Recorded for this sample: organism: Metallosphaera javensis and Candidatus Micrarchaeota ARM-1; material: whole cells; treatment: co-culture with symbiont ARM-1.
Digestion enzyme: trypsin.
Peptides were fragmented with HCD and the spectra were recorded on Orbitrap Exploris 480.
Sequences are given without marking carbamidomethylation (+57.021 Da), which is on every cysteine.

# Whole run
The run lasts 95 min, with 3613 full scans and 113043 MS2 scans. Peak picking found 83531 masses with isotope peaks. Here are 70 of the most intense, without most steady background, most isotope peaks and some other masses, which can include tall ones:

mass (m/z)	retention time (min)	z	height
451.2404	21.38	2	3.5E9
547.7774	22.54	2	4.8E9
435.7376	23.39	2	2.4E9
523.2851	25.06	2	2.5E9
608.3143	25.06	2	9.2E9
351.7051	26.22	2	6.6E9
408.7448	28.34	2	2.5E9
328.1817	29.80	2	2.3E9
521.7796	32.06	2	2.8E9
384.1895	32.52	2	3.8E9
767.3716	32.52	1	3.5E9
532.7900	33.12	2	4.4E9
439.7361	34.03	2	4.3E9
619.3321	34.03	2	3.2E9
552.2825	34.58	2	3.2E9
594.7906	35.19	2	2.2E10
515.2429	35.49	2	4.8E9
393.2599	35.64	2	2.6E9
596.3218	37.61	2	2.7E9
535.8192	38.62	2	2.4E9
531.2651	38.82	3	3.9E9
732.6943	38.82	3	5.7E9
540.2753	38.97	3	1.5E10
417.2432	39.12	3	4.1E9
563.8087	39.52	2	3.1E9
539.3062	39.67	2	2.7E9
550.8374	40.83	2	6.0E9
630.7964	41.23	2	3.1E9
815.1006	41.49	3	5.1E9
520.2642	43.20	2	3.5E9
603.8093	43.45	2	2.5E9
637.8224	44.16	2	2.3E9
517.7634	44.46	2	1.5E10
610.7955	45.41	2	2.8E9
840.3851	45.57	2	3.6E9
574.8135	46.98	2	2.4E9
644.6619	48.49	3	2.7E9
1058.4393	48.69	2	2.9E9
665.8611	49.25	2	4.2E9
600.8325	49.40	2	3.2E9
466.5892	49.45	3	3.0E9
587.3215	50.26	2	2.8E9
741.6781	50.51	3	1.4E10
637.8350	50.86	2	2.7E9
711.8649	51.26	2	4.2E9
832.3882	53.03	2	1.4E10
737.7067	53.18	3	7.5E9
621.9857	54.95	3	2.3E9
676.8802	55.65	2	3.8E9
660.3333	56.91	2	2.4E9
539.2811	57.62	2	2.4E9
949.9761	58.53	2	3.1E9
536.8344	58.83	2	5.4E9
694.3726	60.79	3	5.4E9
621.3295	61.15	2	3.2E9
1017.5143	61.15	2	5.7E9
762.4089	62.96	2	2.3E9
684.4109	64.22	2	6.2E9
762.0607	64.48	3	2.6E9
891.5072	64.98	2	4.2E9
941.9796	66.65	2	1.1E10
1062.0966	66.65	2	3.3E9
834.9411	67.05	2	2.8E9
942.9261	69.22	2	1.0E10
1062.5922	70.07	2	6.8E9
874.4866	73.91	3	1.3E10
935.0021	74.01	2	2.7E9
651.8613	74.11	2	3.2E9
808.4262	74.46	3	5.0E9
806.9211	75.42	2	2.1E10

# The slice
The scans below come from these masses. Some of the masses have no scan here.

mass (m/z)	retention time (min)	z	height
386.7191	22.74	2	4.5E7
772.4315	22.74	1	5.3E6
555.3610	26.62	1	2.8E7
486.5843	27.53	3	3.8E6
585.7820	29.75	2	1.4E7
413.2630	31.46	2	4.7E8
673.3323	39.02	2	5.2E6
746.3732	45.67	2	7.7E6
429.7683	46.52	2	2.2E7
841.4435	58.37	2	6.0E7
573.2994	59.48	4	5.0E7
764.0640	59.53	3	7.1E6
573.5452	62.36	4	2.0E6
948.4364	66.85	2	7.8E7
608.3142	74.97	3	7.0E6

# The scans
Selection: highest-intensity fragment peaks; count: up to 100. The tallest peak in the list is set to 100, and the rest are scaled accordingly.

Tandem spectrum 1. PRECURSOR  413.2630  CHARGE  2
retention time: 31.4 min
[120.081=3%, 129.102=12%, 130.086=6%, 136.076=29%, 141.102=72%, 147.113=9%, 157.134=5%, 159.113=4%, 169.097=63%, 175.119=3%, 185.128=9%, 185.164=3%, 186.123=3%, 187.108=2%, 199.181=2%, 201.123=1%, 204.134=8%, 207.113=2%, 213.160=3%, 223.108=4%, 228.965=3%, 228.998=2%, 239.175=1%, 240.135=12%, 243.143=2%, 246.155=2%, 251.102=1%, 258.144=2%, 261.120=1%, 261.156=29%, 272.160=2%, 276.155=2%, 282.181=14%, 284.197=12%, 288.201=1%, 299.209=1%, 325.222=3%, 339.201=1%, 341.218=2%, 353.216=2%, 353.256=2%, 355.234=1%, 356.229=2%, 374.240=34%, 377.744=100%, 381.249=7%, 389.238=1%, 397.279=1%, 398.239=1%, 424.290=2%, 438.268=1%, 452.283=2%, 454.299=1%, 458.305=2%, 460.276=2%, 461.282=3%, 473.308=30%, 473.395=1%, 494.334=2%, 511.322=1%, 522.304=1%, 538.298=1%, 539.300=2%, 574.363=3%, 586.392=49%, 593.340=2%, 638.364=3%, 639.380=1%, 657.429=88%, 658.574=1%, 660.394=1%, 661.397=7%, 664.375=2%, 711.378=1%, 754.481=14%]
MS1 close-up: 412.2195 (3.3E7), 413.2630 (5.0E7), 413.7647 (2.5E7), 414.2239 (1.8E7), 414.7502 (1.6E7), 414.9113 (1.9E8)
Leading candidate: (pyro)-QKLVLNK (confidence 75%)
Assignments: 147.113 = y1; 261.156 = y2; 374.240 = y3; 473.308 = y4; 586.392 = y5; 240.135 = b2; 353.216 = b3; 452.283 = b4; 129.102 = y1-H2O; 130.086 = y1-NH3; 243.143 = y2-H2O; 356.229 = y3-H2O; 223.108 = b2-NH3; 661.397 = b6-H2O; 325.222 = a3; 424.290 = a4

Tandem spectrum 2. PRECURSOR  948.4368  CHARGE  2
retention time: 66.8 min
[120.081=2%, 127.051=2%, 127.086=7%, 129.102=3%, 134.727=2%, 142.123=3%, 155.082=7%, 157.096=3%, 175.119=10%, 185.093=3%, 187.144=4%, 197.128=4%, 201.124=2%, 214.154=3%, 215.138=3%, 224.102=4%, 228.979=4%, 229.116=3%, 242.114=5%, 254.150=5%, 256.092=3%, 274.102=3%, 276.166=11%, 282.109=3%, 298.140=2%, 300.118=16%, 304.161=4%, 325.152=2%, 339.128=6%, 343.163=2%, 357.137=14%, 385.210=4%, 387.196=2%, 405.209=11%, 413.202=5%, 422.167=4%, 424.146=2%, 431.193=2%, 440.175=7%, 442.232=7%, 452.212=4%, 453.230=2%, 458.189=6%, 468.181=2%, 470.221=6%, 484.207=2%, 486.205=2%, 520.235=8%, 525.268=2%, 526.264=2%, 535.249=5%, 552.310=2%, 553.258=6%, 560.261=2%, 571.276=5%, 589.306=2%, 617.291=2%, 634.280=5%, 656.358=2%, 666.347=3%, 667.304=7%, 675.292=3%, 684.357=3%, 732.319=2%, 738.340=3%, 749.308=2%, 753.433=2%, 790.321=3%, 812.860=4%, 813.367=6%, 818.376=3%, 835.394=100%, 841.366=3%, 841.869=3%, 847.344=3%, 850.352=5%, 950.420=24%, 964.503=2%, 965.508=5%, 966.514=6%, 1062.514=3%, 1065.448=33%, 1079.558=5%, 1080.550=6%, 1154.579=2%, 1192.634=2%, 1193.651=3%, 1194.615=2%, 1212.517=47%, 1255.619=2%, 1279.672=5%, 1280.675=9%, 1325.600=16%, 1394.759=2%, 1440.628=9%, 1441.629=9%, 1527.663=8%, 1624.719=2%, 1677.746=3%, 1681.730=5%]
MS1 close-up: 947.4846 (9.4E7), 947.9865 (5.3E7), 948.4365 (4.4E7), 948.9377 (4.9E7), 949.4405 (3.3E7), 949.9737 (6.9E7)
Leading candidate: LTGPSDLFDDPAFDETR (confidence 99%)
Assignments: 175.119 = y1; 276.166 = y2; 405.209 = y3; 520.235 = y4; 667.304 = y5; 738.340 = y6; 835.394 = y7; 950.420 = y8; 1065.448 = y9; 1212.517 = y10; 1325.600 = y11; 1440.628 = y12; 1527.663 = y13; 1624.719 = y14; 812.860 = y14^2; 1681.730 = y15; 841.366 = y15^2; 215.138 = b2; 571.276 = b6; 684.357 = b7; 387.196 = y3-H2O; 197.128 = b2-H2O; 254.150 = b3-H2O; 553.258 = b6-H2O; 666.347 = b7-H2O; 187.144 = a2; 656.358 = a7; 127.086 = GP-CO internal; 155.082 = GP internal; 157.096 = PS-CO internal; 185.093 = PS internal; 201.124 = DL-CO internal; 224.102 = GPS-H2O internal; 229.116 = DL internal; 242.114 = GPS internal; 282.109 = PSD-H2O internal; 300.118 = PSD internal; 343.163 = TGPS internal; 357.137 = GPSD internal; 413.202 = PSDL internal; 431.193 = DPAF internal; 120.081 = imm F; 813.367 = y14^2 M+1; 841.869 = y15^2 M+1; 1441.629 = y12 M+1

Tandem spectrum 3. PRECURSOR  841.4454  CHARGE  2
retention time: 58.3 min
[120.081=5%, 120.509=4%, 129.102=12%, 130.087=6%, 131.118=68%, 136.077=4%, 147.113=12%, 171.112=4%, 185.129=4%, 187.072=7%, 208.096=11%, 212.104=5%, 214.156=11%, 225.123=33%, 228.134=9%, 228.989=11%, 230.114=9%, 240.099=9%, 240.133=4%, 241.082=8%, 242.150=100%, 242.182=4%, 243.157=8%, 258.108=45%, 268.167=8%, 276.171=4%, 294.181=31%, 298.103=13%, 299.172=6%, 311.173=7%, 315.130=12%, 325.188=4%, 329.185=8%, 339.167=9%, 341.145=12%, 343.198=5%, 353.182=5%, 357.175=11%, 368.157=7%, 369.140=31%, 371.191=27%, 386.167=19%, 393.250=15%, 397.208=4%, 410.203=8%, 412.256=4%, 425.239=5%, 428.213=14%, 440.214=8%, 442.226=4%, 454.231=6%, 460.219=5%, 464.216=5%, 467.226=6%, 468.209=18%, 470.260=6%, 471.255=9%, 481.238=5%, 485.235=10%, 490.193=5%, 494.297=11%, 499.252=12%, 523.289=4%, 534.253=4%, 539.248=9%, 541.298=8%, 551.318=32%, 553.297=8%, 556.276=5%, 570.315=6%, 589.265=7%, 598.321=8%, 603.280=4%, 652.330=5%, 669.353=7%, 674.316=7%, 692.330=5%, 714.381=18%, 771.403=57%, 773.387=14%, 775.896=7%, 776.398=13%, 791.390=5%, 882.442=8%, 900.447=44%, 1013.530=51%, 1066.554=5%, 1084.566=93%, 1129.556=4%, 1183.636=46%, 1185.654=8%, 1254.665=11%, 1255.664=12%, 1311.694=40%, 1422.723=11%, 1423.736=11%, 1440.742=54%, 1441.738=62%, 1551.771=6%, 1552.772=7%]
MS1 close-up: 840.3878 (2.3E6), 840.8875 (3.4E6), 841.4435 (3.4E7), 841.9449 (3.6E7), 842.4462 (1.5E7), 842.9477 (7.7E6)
Leading candidate: IQEGAVALEGYGTVFK (confidence 99%)
Assignments: 147.113 = y1; 294.181 = y2; 393.250 = y3; 494.297 = y4; 551.318 = y5; 714.381 = y6; 771.403 = y7; 900.447 = y8; 1013.530 = y9; 1084.566 = y10; 1183.636 = y11; 1254.665 = y12; 1311.694 = y13; 1440.742 = y14; 242.150 = b2; 371.191 = b3; 428.213 = b4; 499.252 = b5; 598.321 = b6; 669.353 = b7; 129.102 = y1-H2O; 130.087 = y1-NH3; 276.171 = y2-H2O; 882.442 = y8-H2O; 1066.554 = y10-H2O; 1422.723 = y14-H2O; 1551.771 = y15-NH3; 775.896 = y15-H2O^2; 225.123 = b2-NH3; 353.182 = b3-H2O; 410.203 = b4-H2O; 481.238 = b5-H2O; 652.330 = b7-NH3; 214.156 = a2; 343.198 = a3; 471.255 = a5; 171.112 = AV internal; 185.129 = AL internal; 187.072 = EG internal; 228.134 = GAV internal; 230.114 = QE-CO internal; 240.099 = QE-H2O internal; 258.108 = QE internal; 299.172 = GAVA internal; 315.130 = QEG internal; 357.175 = EGAV internal; 386.167 = QEGA internal; 120.081 = imm F; 136.077 = imm Y; 1255.664 = y12 M+1; 1423.736 = y14-H2O M+1; 1441.738 = y14 M+1; 1552.772 = y15-NH3 M+1

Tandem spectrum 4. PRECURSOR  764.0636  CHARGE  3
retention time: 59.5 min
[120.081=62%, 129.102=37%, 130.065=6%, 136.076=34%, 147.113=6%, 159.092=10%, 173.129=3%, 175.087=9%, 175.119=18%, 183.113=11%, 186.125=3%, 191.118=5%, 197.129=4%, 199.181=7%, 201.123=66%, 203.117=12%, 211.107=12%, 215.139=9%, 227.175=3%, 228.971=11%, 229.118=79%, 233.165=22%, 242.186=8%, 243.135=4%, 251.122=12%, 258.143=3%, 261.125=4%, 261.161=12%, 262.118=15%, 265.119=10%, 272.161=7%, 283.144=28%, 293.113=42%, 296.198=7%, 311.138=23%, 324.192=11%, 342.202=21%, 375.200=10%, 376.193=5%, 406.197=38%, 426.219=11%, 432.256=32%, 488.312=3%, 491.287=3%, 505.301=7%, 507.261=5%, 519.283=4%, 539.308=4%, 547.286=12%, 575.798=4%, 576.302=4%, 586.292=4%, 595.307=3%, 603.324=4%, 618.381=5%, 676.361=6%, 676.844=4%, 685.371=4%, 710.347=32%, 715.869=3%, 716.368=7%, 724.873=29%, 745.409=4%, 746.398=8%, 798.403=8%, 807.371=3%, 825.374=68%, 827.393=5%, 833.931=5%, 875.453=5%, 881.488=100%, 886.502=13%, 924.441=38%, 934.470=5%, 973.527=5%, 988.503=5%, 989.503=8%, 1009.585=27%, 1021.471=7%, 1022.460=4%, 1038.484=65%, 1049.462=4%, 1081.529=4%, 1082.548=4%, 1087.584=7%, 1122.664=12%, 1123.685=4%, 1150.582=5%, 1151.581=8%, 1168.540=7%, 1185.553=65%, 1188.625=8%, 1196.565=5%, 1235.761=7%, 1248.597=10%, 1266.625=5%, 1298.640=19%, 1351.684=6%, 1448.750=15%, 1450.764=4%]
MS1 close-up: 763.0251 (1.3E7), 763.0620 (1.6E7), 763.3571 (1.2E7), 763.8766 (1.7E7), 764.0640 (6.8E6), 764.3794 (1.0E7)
Leading candidate: YFITVAFPYTNSPLHIGHGR (confidence 99%)
Assignments: 175.119 = y1; 426.219 = y4; 539.308 = y5; 676.361 = y6; 886.502 = y8; 973.527 = y9; 1087.584 = y10; 1188.625 = y11; 1351.684 = y12; 1448.750 = y13; 724.873 = y13^2; 798.403 = y14^2; 833.931 = y15^2; 311.138 = b2; 586.292 = y11-NH3^2; 715.869 = y13-H2O^2; 716.368 = y13-NH3^2; 507.261 = b4-H2O; 283.144 = a2; 272.161 = TVA internal; 120.081 = imm F; 136.076 = imm Y

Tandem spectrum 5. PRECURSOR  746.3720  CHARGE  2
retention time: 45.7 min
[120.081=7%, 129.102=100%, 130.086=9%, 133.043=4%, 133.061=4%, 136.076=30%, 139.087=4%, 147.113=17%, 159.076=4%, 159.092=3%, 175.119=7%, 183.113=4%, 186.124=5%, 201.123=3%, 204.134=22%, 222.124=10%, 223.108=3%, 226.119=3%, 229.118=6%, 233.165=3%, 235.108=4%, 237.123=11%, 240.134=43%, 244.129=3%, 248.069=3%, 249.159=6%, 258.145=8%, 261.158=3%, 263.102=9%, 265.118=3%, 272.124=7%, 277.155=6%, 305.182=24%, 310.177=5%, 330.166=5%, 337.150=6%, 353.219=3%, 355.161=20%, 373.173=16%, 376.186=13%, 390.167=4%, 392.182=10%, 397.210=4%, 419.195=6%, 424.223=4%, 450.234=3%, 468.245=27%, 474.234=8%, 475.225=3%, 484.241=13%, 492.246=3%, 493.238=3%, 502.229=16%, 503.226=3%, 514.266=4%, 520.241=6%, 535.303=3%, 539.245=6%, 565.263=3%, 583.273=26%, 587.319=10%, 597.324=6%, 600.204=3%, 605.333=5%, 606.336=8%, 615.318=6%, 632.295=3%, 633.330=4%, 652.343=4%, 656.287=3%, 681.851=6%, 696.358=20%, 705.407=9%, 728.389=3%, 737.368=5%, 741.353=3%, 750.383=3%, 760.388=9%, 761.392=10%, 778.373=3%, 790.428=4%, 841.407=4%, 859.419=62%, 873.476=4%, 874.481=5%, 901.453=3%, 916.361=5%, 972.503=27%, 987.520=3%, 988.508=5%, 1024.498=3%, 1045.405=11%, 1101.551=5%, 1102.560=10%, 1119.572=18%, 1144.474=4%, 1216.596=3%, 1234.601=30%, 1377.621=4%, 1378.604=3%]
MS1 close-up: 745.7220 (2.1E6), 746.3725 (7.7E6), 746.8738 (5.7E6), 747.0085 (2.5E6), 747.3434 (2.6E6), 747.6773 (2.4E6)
Leading candidate: EKDFIYIDYTGK (confidence 99%)
Assignments: 147.113 = y1; 204.134 = y2; 305.182 = y3; 468.245 = y4; 583.273 = y5; 696.358 = y6; 859.419 = y7; 972.503 = y8; 1119.572 = y9; 1234.601 = y10; 681.851 = y11^2; 258.145 = b2; 373.173 = b3; 520.241 = b4; 633.330 = b5; 1024.498 = b8; 129.102 = y1-H2O; 130.086 = y1-NH3; 186.124 = y2-H2O; 450.234 = y4-H2O; 565.263 = y5-H2O; 841.407 = y7-H2O; 1216.596 = y10-H2O; 240.134 = b2-H2O; 355.161 = b3-H2O; 502.229 = b4-H2O; 615.318 = b5-H2O; 778.373 = b6-H2O; 492.246 = a4; 605.333 = a5; 737.368 = precursor-H2O^2; 159.076 = TG internal; 201.123 = ID-CO internal; 229.118 = ID internal; 233.165 = FI-CO internal; 235.108 = DF-CO internal; 237.123 = YT-CO internal; 244.129 = KD internal; 249.159 = IY-CO internal; 261.158 = FI internal; 263.102 = DF internal; 265.118 = YT internal; 277.155 = IY internal; 376.186 = DFI internal; 392.182 = YID internal; 424.223 = FIY internal; 120.081 = imm F; 136.076 = imm Y

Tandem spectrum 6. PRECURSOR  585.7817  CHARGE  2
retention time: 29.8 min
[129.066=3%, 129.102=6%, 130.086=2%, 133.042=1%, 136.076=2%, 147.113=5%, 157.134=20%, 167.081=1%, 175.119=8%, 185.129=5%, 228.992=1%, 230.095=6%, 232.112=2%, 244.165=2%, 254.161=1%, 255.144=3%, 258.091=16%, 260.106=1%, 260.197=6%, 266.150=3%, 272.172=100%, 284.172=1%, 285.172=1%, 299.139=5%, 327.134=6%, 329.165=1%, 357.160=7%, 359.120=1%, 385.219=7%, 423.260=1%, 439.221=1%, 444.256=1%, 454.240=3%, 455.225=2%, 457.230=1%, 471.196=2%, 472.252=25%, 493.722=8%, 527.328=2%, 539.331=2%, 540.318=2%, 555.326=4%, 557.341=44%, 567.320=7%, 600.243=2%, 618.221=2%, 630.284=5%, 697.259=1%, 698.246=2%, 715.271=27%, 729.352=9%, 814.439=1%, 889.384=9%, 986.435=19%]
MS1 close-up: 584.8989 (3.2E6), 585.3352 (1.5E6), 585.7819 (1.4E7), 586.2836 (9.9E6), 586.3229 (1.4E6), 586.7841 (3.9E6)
Leading candidate: ALPCVNEDPR (confidence 95%)
Assignments: 175.119 = y1; 272.172 = y2; 630.284 = y5; 729.352 = y6; 889.384 = y7; 986.435 = y8; 493.722 = y8^2; 185.129 = b2; 254.161 = y2-H2O; 255.144 = y2-NH3; 157.134 = a2; 230.095 = PC-CO internal; 232.112 = CV-CO internal; 258.091 = PC internal; 260.106 = CV internal; 357.160 = PCV internal; 359.120 = NED internal; 600.243 = PCVNE internal; 715.271 = PCVNED internal; 133.042 = imm C(cam)

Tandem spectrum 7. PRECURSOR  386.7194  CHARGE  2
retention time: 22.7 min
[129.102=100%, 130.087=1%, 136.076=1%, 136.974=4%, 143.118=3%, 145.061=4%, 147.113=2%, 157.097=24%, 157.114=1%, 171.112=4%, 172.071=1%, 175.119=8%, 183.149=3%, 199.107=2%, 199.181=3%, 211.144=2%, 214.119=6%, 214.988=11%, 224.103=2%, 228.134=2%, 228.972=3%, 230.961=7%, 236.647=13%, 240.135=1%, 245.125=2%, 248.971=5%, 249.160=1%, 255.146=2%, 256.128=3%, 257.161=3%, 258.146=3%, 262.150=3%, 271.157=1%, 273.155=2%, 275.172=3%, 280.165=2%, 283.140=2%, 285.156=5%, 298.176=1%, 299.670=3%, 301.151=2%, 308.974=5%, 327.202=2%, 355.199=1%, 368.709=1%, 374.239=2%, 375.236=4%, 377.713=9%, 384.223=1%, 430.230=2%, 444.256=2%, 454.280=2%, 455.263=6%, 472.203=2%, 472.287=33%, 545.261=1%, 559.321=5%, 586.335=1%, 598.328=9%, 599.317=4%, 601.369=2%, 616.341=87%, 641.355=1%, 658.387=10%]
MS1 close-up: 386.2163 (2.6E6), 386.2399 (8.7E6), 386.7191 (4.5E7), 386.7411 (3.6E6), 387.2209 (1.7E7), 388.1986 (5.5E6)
Leading candidate: GVGSPLSR (confidence 99%)
Assignments: 175.119 = y1; 262.150 = y2; 375.236 = y3; 472.287 = y4; 236.647 = y4^2; 559.321 = y5; 280.165 = y5^2; 616.341 = y6; 157.097 = b2; 214.119 = b3; 301.151 = b4; 245.125 = y2-NH3; 454.280 = y4-H2O; 455.263 = y4-NH3; 228.134 = y4-NH3^2; 271.157 = y5-H2O^2; 599.317 = y6-NH3; 299.670 = y6-H2O^2; 283.140 = b4-H2O; 129.102 = a2; 273.155 = a4; 377.713 = precursor-H2O^2; 145.061 = GS internal; 183.149 = PL-CO internal; 211.144 = PL internal; 298.176 = SPL internal; 355.199 = GSPL internal

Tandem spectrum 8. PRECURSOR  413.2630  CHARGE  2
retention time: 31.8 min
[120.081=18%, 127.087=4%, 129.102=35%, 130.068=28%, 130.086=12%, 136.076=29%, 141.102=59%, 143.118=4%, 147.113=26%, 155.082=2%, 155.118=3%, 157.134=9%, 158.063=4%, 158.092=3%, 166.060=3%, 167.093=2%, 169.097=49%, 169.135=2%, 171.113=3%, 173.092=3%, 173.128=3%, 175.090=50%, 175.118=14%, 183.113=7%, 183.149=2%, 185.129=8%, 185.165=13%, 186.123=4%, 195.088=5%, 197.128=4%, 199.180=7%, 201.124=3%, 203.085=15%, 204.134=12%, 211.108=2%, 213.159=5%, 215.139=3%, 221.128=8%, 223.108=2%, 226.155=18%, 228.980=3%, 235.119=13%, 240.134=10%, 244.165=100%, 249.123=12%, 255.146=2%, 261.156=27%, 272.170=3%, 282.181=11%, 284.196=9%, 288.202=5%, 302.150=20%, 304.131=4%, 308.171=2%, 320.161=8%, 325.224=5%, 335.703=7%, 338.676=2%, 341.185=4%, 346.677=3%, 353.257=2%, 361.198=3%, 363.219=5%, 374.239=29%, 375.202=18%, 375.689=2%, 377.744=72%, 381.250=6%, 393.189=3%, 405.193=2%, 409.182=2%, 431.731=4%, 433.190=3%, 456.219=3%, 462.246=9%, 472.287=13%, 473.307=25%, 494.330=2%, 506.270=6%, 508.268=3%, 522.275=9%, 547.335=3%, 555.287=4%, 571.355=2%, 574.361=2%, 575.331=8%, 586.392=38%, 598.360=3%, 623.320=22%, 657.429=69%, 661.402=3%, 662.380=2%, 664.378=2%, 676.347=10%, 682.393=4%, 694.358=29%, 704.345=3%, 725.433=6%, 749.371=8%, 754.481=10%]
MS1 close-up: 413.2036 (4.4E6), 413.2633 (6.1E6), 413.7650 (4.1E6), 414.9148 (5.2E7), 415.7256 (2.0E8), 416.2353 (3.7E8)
Leading candidate: (pyro)-QKLVLNK (confidence 75%)
Assignments: 147.113 = y1; 261.156 = y2; 374.239 = y3; 473.307 = y4; 586.392 = y5; 240.134 = b2; 129.102 = y1-H2O; 130.086 = y1-NH3; 223.108 = b2-NH3; 661.402 = b6-H2O; 325.224 = a3

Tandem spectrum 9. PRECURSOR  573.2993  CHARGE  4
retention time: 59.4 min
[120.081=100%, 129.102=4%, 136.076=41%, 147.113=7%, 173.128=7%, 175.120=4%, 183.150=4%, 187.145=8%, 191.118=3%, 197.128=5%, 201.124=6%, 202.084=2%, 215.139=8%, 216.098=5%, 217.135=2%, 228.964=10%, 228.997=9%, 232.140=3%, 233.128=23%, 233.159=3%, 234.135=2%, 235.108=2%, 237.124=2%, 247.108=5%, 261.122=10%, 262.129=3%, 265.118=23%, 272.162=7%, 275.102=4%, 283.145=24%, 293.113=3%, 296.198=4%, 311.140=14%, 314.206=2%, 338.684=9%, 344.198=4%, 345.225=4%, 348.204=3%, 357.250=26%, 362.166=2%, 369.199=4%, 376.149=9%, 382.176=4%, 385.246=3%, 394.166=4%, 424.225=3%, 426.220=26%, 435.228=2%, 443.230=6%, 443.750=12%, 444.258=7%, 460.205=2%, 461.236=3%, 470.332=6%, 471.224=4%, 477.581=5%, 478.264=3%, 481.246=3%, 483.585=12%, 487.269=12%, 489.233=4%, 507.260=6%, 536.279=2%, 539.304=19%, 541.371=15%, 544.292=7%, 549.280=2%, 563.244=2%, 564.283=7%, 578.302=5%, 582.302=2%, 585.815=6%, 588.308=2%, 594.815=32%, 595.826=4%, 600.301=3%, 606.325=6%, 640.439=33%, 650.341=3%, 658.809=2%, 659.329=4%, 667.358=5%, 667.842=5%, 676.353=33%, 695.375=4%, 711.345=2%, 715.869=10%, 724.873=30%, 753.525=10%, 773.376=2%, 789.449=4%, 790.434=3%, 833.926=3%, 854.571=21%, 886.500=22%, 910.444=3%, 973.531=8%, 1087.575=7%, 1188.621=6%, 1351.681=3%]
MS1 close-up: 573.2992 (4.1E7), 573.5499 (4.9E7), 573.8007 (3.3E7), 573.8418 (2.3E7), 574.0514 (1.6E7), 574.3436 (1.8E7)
Same neutral mass as scan 4, in a different charge state and at about the same time. The peaks in common include scan 4's y5, y8, y9, y10, y11, y12, y13^2 and y15^2.
Leading candidate: YFITVAFPYTNSPLHIGHGR (confidence 99%)
Assignments: 175.120 = y1; 232.140 = y2; 369.199 = y3; 426.220 = y4; 539.304 = y5; 338.684 = y6^2; 789.449 = y7; 886.500 = y8; 443.750 = y8^2; 973.531 = y9; 487.269 = y9^2; 1087.575 = y10; 544.292 = y10^2; 1188.621 = y11; 594.815 = y11^2; 1351.681 = y12; 724.873 = y13^2; 483.585 = y13^3; 833.926 = y15^2; 311.140 = b2; 424.225 = b3; 695.375 = b6; 478.264 = y9-H2O^2; 585.815 = y11-H2O^2; 715.869 = y13-H2O^2; 507.260 = b4-H2O; 606.325 = b5-H2O; 283.145 = a2; 173.128 = TV-CO internal; 187.145 = IT-CO internal; 197.128 = IT-H2O internal; 201.124 = TV internal; 202.084 = NS internal; 215.139 = IT internal; 216.098 = TN internal; 233.128 = PY-CO internal; 237.124 = YT-CO internal; 247.108 = YT-H2O internal; 261.122 = PY internal; 265.118 = YT internal; 272.162 = TVA internal; 296.198 = ITV-H2O internal; 314.206 = ITV internal; 348.204 = PLH internal; 385.246 = ITVA internal; 563.244 = PYTNS internal; 120.081 = imm F; 136.076 = imm Y

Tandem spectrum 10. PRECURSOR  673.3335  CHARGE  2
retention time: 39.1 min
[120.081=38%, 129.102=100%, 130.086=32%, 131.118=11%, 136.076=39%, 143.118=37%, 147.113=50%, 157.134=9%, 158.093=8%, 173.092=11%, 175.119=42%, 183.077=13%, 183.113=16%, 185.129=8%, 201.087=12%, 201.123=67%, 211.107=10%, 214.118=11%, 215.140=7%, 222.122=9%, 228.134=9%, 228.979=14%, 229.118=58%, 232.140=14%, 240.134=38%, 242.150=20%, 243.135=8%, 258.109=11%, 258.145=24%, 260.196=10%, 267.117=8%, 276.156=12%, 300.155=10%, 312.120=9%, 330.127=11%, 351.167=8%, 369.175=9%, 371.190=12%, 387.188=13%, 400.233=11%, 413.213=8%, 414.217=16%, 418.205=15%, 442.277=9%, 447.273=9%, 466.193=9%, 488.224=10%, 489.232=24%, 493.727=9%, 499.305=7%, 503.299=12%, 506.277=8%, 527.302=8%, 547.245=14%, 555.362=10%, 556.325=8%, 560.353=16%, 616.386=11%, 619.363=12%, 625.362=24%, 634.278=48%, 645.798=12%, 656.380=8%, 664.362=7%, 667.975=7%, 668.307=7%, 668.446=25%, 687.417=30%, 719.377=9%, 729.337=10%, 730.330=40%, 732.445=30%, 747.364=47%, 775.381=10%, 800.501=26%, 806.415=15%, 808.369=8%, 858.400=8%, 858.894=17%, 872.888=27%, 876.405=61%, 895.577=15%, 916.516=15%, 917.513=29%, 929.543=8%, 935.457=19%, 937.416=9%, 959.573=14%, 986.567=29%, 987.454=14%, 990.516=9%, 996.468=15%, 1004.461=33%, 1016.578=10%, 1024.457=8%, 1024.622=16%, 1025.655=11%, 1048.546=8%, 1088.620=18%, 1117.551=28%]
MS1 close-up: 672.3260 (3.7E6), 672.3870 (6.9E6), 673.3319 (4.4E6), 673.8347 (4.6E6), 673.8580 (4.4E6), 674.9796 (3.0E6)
Leading candidate: EVLQELSEGEGR (confidence 99%)
Assignments: 175.119 = y1; 232.140 = y2; 418.205 = y4; 547.245 = y5; 634.278 = y6; 747.364 = y7; 876.405 = y8; 1004.461 = y9; 1117.551 = y10; 229.118 = b2; 158.093 = y1-NH3; 730.330 = y7-NH3; 858.400 = y8-H2O; 493.727 = y9-H2O^2; 211.107 = b2-H2O; 201.123 = a2; 371.190 = LQE internal; 387.188 = LSEG internal

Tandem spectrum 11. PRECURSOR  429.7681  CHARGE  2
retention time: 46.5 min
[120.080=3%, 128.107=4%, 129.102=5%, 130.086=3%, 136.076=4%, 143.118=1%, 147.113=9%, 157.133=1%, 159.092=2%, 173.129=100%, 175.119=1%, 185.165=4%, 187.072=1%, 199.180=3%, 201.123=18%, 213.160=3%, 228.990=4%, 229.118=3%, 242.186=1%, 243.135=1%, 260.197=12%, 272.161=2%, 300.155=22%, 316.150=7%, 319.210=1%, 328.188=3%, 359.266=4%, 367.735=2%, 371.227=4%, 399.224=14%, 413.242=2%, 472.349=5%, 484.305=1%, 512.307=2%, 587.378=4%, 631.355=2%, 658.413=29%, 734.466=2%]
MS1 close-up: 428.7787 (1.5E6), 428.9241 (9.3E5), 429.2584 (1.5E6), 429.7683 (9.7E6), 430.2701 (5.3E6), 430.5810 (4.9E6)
Leading candidate: SIADIVIK (confidence 95%)
Assignments: 147.113 = y1; 260.197 = y2; 359.266 = y3; 472.349 = y4; 587.378 = y5; 658.413 = y6; 201.123 = b2; 272.161 = b3; 129.102 = y1-H2O; 130.086 = y1-NH3; 242.186 = y2-H2O; 173.129 = a2; 185.165 = IV-CO internal; 187.072 = AD internal; 213.160 = IV internal; 229.118 = DI internal; 300.155 = IAD internal; 328.188 = DIV internal; 399.224 = ADIV internal; 413.242 = IADI internal

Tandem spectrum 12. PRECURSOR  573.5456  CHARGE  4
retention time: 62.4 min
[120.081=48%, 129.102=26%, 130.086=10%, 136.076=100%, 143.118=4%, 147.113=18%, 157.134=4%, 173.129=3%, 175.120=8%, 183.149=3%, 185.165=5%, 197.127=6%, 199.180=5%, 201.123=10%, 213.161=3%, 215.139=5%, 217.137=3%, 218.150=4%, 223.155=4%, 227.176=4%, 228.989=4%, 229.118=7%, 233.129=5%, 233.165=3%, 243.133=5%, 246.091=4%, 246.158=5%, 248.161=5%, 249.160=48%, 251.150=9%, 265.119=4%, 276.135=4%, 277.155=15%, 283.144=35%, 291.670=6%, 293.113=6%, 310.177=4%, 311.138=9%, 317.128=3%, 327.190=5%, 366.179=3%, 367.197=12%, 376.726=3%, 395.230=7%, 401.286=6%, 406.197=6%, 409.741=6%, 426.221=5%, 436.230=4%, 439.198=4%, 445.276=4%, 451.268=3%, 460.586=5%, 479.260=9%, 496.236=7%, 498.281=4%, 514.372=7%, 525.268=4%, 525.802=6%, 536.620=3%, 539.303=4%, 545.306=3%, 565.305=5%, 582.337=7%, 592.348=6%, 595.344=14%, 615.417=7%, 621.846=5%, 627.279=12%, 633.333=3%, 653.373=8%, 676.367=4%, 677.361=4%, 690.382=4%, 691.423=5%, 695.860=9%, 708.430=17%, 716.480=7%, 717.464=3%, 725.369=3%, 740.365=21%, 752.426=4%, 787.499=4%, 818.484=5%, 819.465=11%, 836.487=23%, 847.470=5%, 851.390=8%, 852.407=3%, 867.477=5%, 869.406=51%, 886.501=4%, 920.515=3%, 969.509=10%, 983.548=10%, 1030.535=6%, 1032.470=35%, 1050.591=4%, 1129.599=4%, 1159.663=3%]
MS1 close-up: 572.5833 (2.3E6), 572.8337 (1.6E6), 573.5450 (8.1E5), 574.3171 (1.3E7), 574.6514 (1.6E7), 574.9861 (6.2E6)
Against scan 4, the neutral mass is about 0.98 Da heavier. The peaks in common include that scan's b2, y1, y4, y5, y6 and y8. Shifted by that mass, divided by the ion's charge: scan 4's y13^2 to 725.369.
Leading candidate: YFITVAFPYTN(deam)SPLHIGHGR (confidence 70%)
Assignments: 175.120 = y1; 426.221 = y4; 539.303 = y5; 676.367 = y6; 395.230 = y7^2; 886.501 = y8; 725.369 = y13^2; 311.138 = b2; 525.268 = b4; 1030.535 = b18^2; 677.361 = b6-H2O; 283.144 = a2; 120.081 = imm F; 136.076 = imm Y

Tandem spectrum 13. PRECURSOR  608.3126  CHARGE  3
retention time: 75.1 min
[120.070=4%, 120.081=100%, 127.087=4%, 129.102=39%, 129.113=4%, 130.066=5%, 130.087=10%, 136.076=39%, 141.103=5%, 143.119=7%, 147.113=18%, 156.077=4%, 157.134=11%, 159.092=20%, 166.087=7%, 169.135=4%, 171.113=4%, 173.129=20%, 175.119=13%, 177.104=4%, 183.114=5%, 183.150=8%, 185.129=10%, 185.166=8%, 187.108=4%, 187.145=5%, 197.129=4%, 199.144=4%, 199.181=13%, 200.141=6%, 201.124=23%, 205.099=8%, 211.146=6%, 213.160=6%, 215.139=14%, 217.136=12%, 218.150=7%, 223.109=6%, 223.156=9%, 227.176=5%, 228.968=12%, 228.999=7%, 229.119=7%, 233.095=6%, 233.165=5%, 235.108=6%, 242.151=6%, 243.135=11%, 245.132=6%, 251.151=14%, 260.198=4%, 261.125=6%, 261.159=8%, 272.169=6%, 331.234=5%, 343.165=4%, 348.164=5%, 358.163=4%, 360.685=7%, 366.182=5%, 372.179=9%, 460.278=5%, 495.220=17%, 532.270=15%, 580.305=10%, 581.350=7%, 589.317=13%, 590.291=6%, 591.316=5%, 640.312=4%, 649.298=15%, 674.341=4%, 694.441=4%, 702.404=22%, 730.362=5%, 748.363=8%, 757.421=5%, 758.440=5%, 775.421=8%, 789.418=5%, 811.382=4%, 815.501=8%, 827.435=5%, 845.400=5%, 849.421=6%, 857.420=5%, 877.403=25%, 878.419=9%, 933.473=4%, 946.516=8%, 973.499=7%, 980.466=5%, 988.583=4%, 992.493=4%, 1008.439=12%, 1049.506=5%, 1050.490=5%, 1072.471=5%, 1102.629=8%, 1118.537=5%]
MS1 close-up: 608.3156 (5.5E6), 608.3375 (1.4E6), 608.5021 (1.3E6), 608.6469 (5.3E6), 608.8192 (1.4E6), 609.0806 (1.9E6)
Leading candidate: FSREEVEMLIEELAK (confidence 99%)
Assignments: 147.113 = y1; 218.150 = y2; 331.234 = y3; 460.278 = y4; 589.317 = y5; 702.404 = y6; 815.501 = y7; 946.516 = y8; 235.108 = b2; 649.298 = b5; 748.363 = b6; 877.403 = b7; 1008.439 = b8; 129.102 = y1-H2O; 130.087 = y1-NH3; 200.141 = y2-H2O; 201.124 = y2-NH3; 730.362 = b6-H2O; 358.163 = EEV internal; 372.179 = IEE internal; 120.081 = imm F; 129.113 = imm R

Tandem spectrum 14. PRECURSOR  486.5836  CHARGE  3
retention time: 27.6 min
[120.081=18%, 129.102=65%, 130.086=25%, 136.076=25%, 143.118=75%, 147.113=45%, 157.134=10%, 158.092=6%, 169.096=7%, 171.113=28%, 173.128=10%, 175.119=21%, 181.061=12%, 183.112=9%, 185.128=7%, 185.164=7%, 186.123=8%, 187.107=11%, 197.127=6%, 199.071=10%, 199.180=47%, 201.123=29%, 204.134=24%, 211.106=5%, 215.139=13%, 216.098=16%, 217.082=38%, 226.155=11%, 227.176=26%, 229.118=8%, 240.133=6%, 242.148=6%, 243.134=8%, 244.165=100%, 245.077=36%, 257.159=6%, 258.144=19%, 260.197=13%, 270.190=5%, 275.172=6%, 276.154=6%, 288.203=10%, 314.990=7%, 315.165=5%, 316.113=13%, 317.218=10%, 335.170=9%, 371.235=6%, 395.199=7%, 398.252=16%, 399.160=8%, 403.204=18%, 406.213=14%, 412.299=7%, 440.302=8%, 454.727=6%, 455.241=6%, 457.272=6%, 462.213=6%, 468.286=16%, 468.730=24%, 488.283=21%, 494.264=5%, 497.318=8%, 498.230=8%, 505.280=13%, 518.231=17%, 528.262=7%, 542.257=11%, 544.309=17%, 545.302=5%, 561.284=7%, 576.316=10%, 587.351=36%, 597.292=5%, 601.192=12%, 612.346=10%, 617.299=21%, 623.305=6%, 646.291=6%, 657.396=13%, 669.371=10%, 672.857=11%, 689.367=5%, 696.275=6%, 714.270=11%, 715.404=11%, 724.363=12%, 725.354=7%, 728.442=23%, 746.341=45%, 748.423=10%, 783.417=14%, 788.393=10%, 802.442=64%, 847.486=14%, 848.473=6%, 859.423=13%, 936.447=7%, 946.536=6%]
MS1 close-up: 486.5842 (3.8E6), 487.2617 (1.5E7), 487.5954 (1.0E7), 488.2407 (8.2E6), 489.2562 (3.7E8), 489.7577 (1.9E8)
Leading candidate: RLGIHDDEFVEK (confidence 70%)
Assignments: 147.113 = y1; 276.154 = y2; 270.190 = b2; 440.302 = b4; 936.447 = b8; 468.730 = b8^2; 542.257 = b9^2; 129.102 = y1-H2O; 130.086 = y1-NH3; 258.144 = y2-H2O; 395.199 = b7-H2O^2; 412.299 = a4; 120.081 = imm F
Likely interfering peptide: RIQVDGNTAVAMGK (3+), giving 204.134 = y2; 335.170 = y3; 398.252 = b3; 406.213 = y4; 497.318 = b4; 505.280 = y5; 576.316 = y6; 612.346 = b5

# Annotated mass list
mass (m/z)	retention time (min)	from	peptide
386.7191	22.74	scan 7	GVGSPLSR
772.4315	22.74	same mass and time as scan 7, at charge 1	GVGSPLSR
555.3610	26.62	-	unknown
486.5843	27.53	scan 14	RLGIHDDEFVEK (uncertain)
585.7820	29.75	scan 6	ALPCVNEDPR
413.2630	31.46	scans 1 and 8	(pyro)-QKLVLNK (uncertain)
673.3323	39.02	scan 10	EVLQELSEGEGR
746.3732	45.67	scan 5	EKDFIYIDYTGK
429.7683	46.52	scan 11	SIADIVIK
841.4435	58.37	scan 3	IQEGAVALEGYGTVFK
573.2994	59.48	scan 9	YFITVAFPYTNSPLHIGHGR
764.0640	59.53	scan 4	YFITVAFPYTNSPLHIGHGR
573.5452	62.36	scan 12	YFITVAFPYTN(deam)SPLHIGHGR (uncertain)
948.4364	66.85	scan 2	LTGPSDLFDDPAFDETR
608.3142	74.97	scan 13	FSREEVEMLIEELAK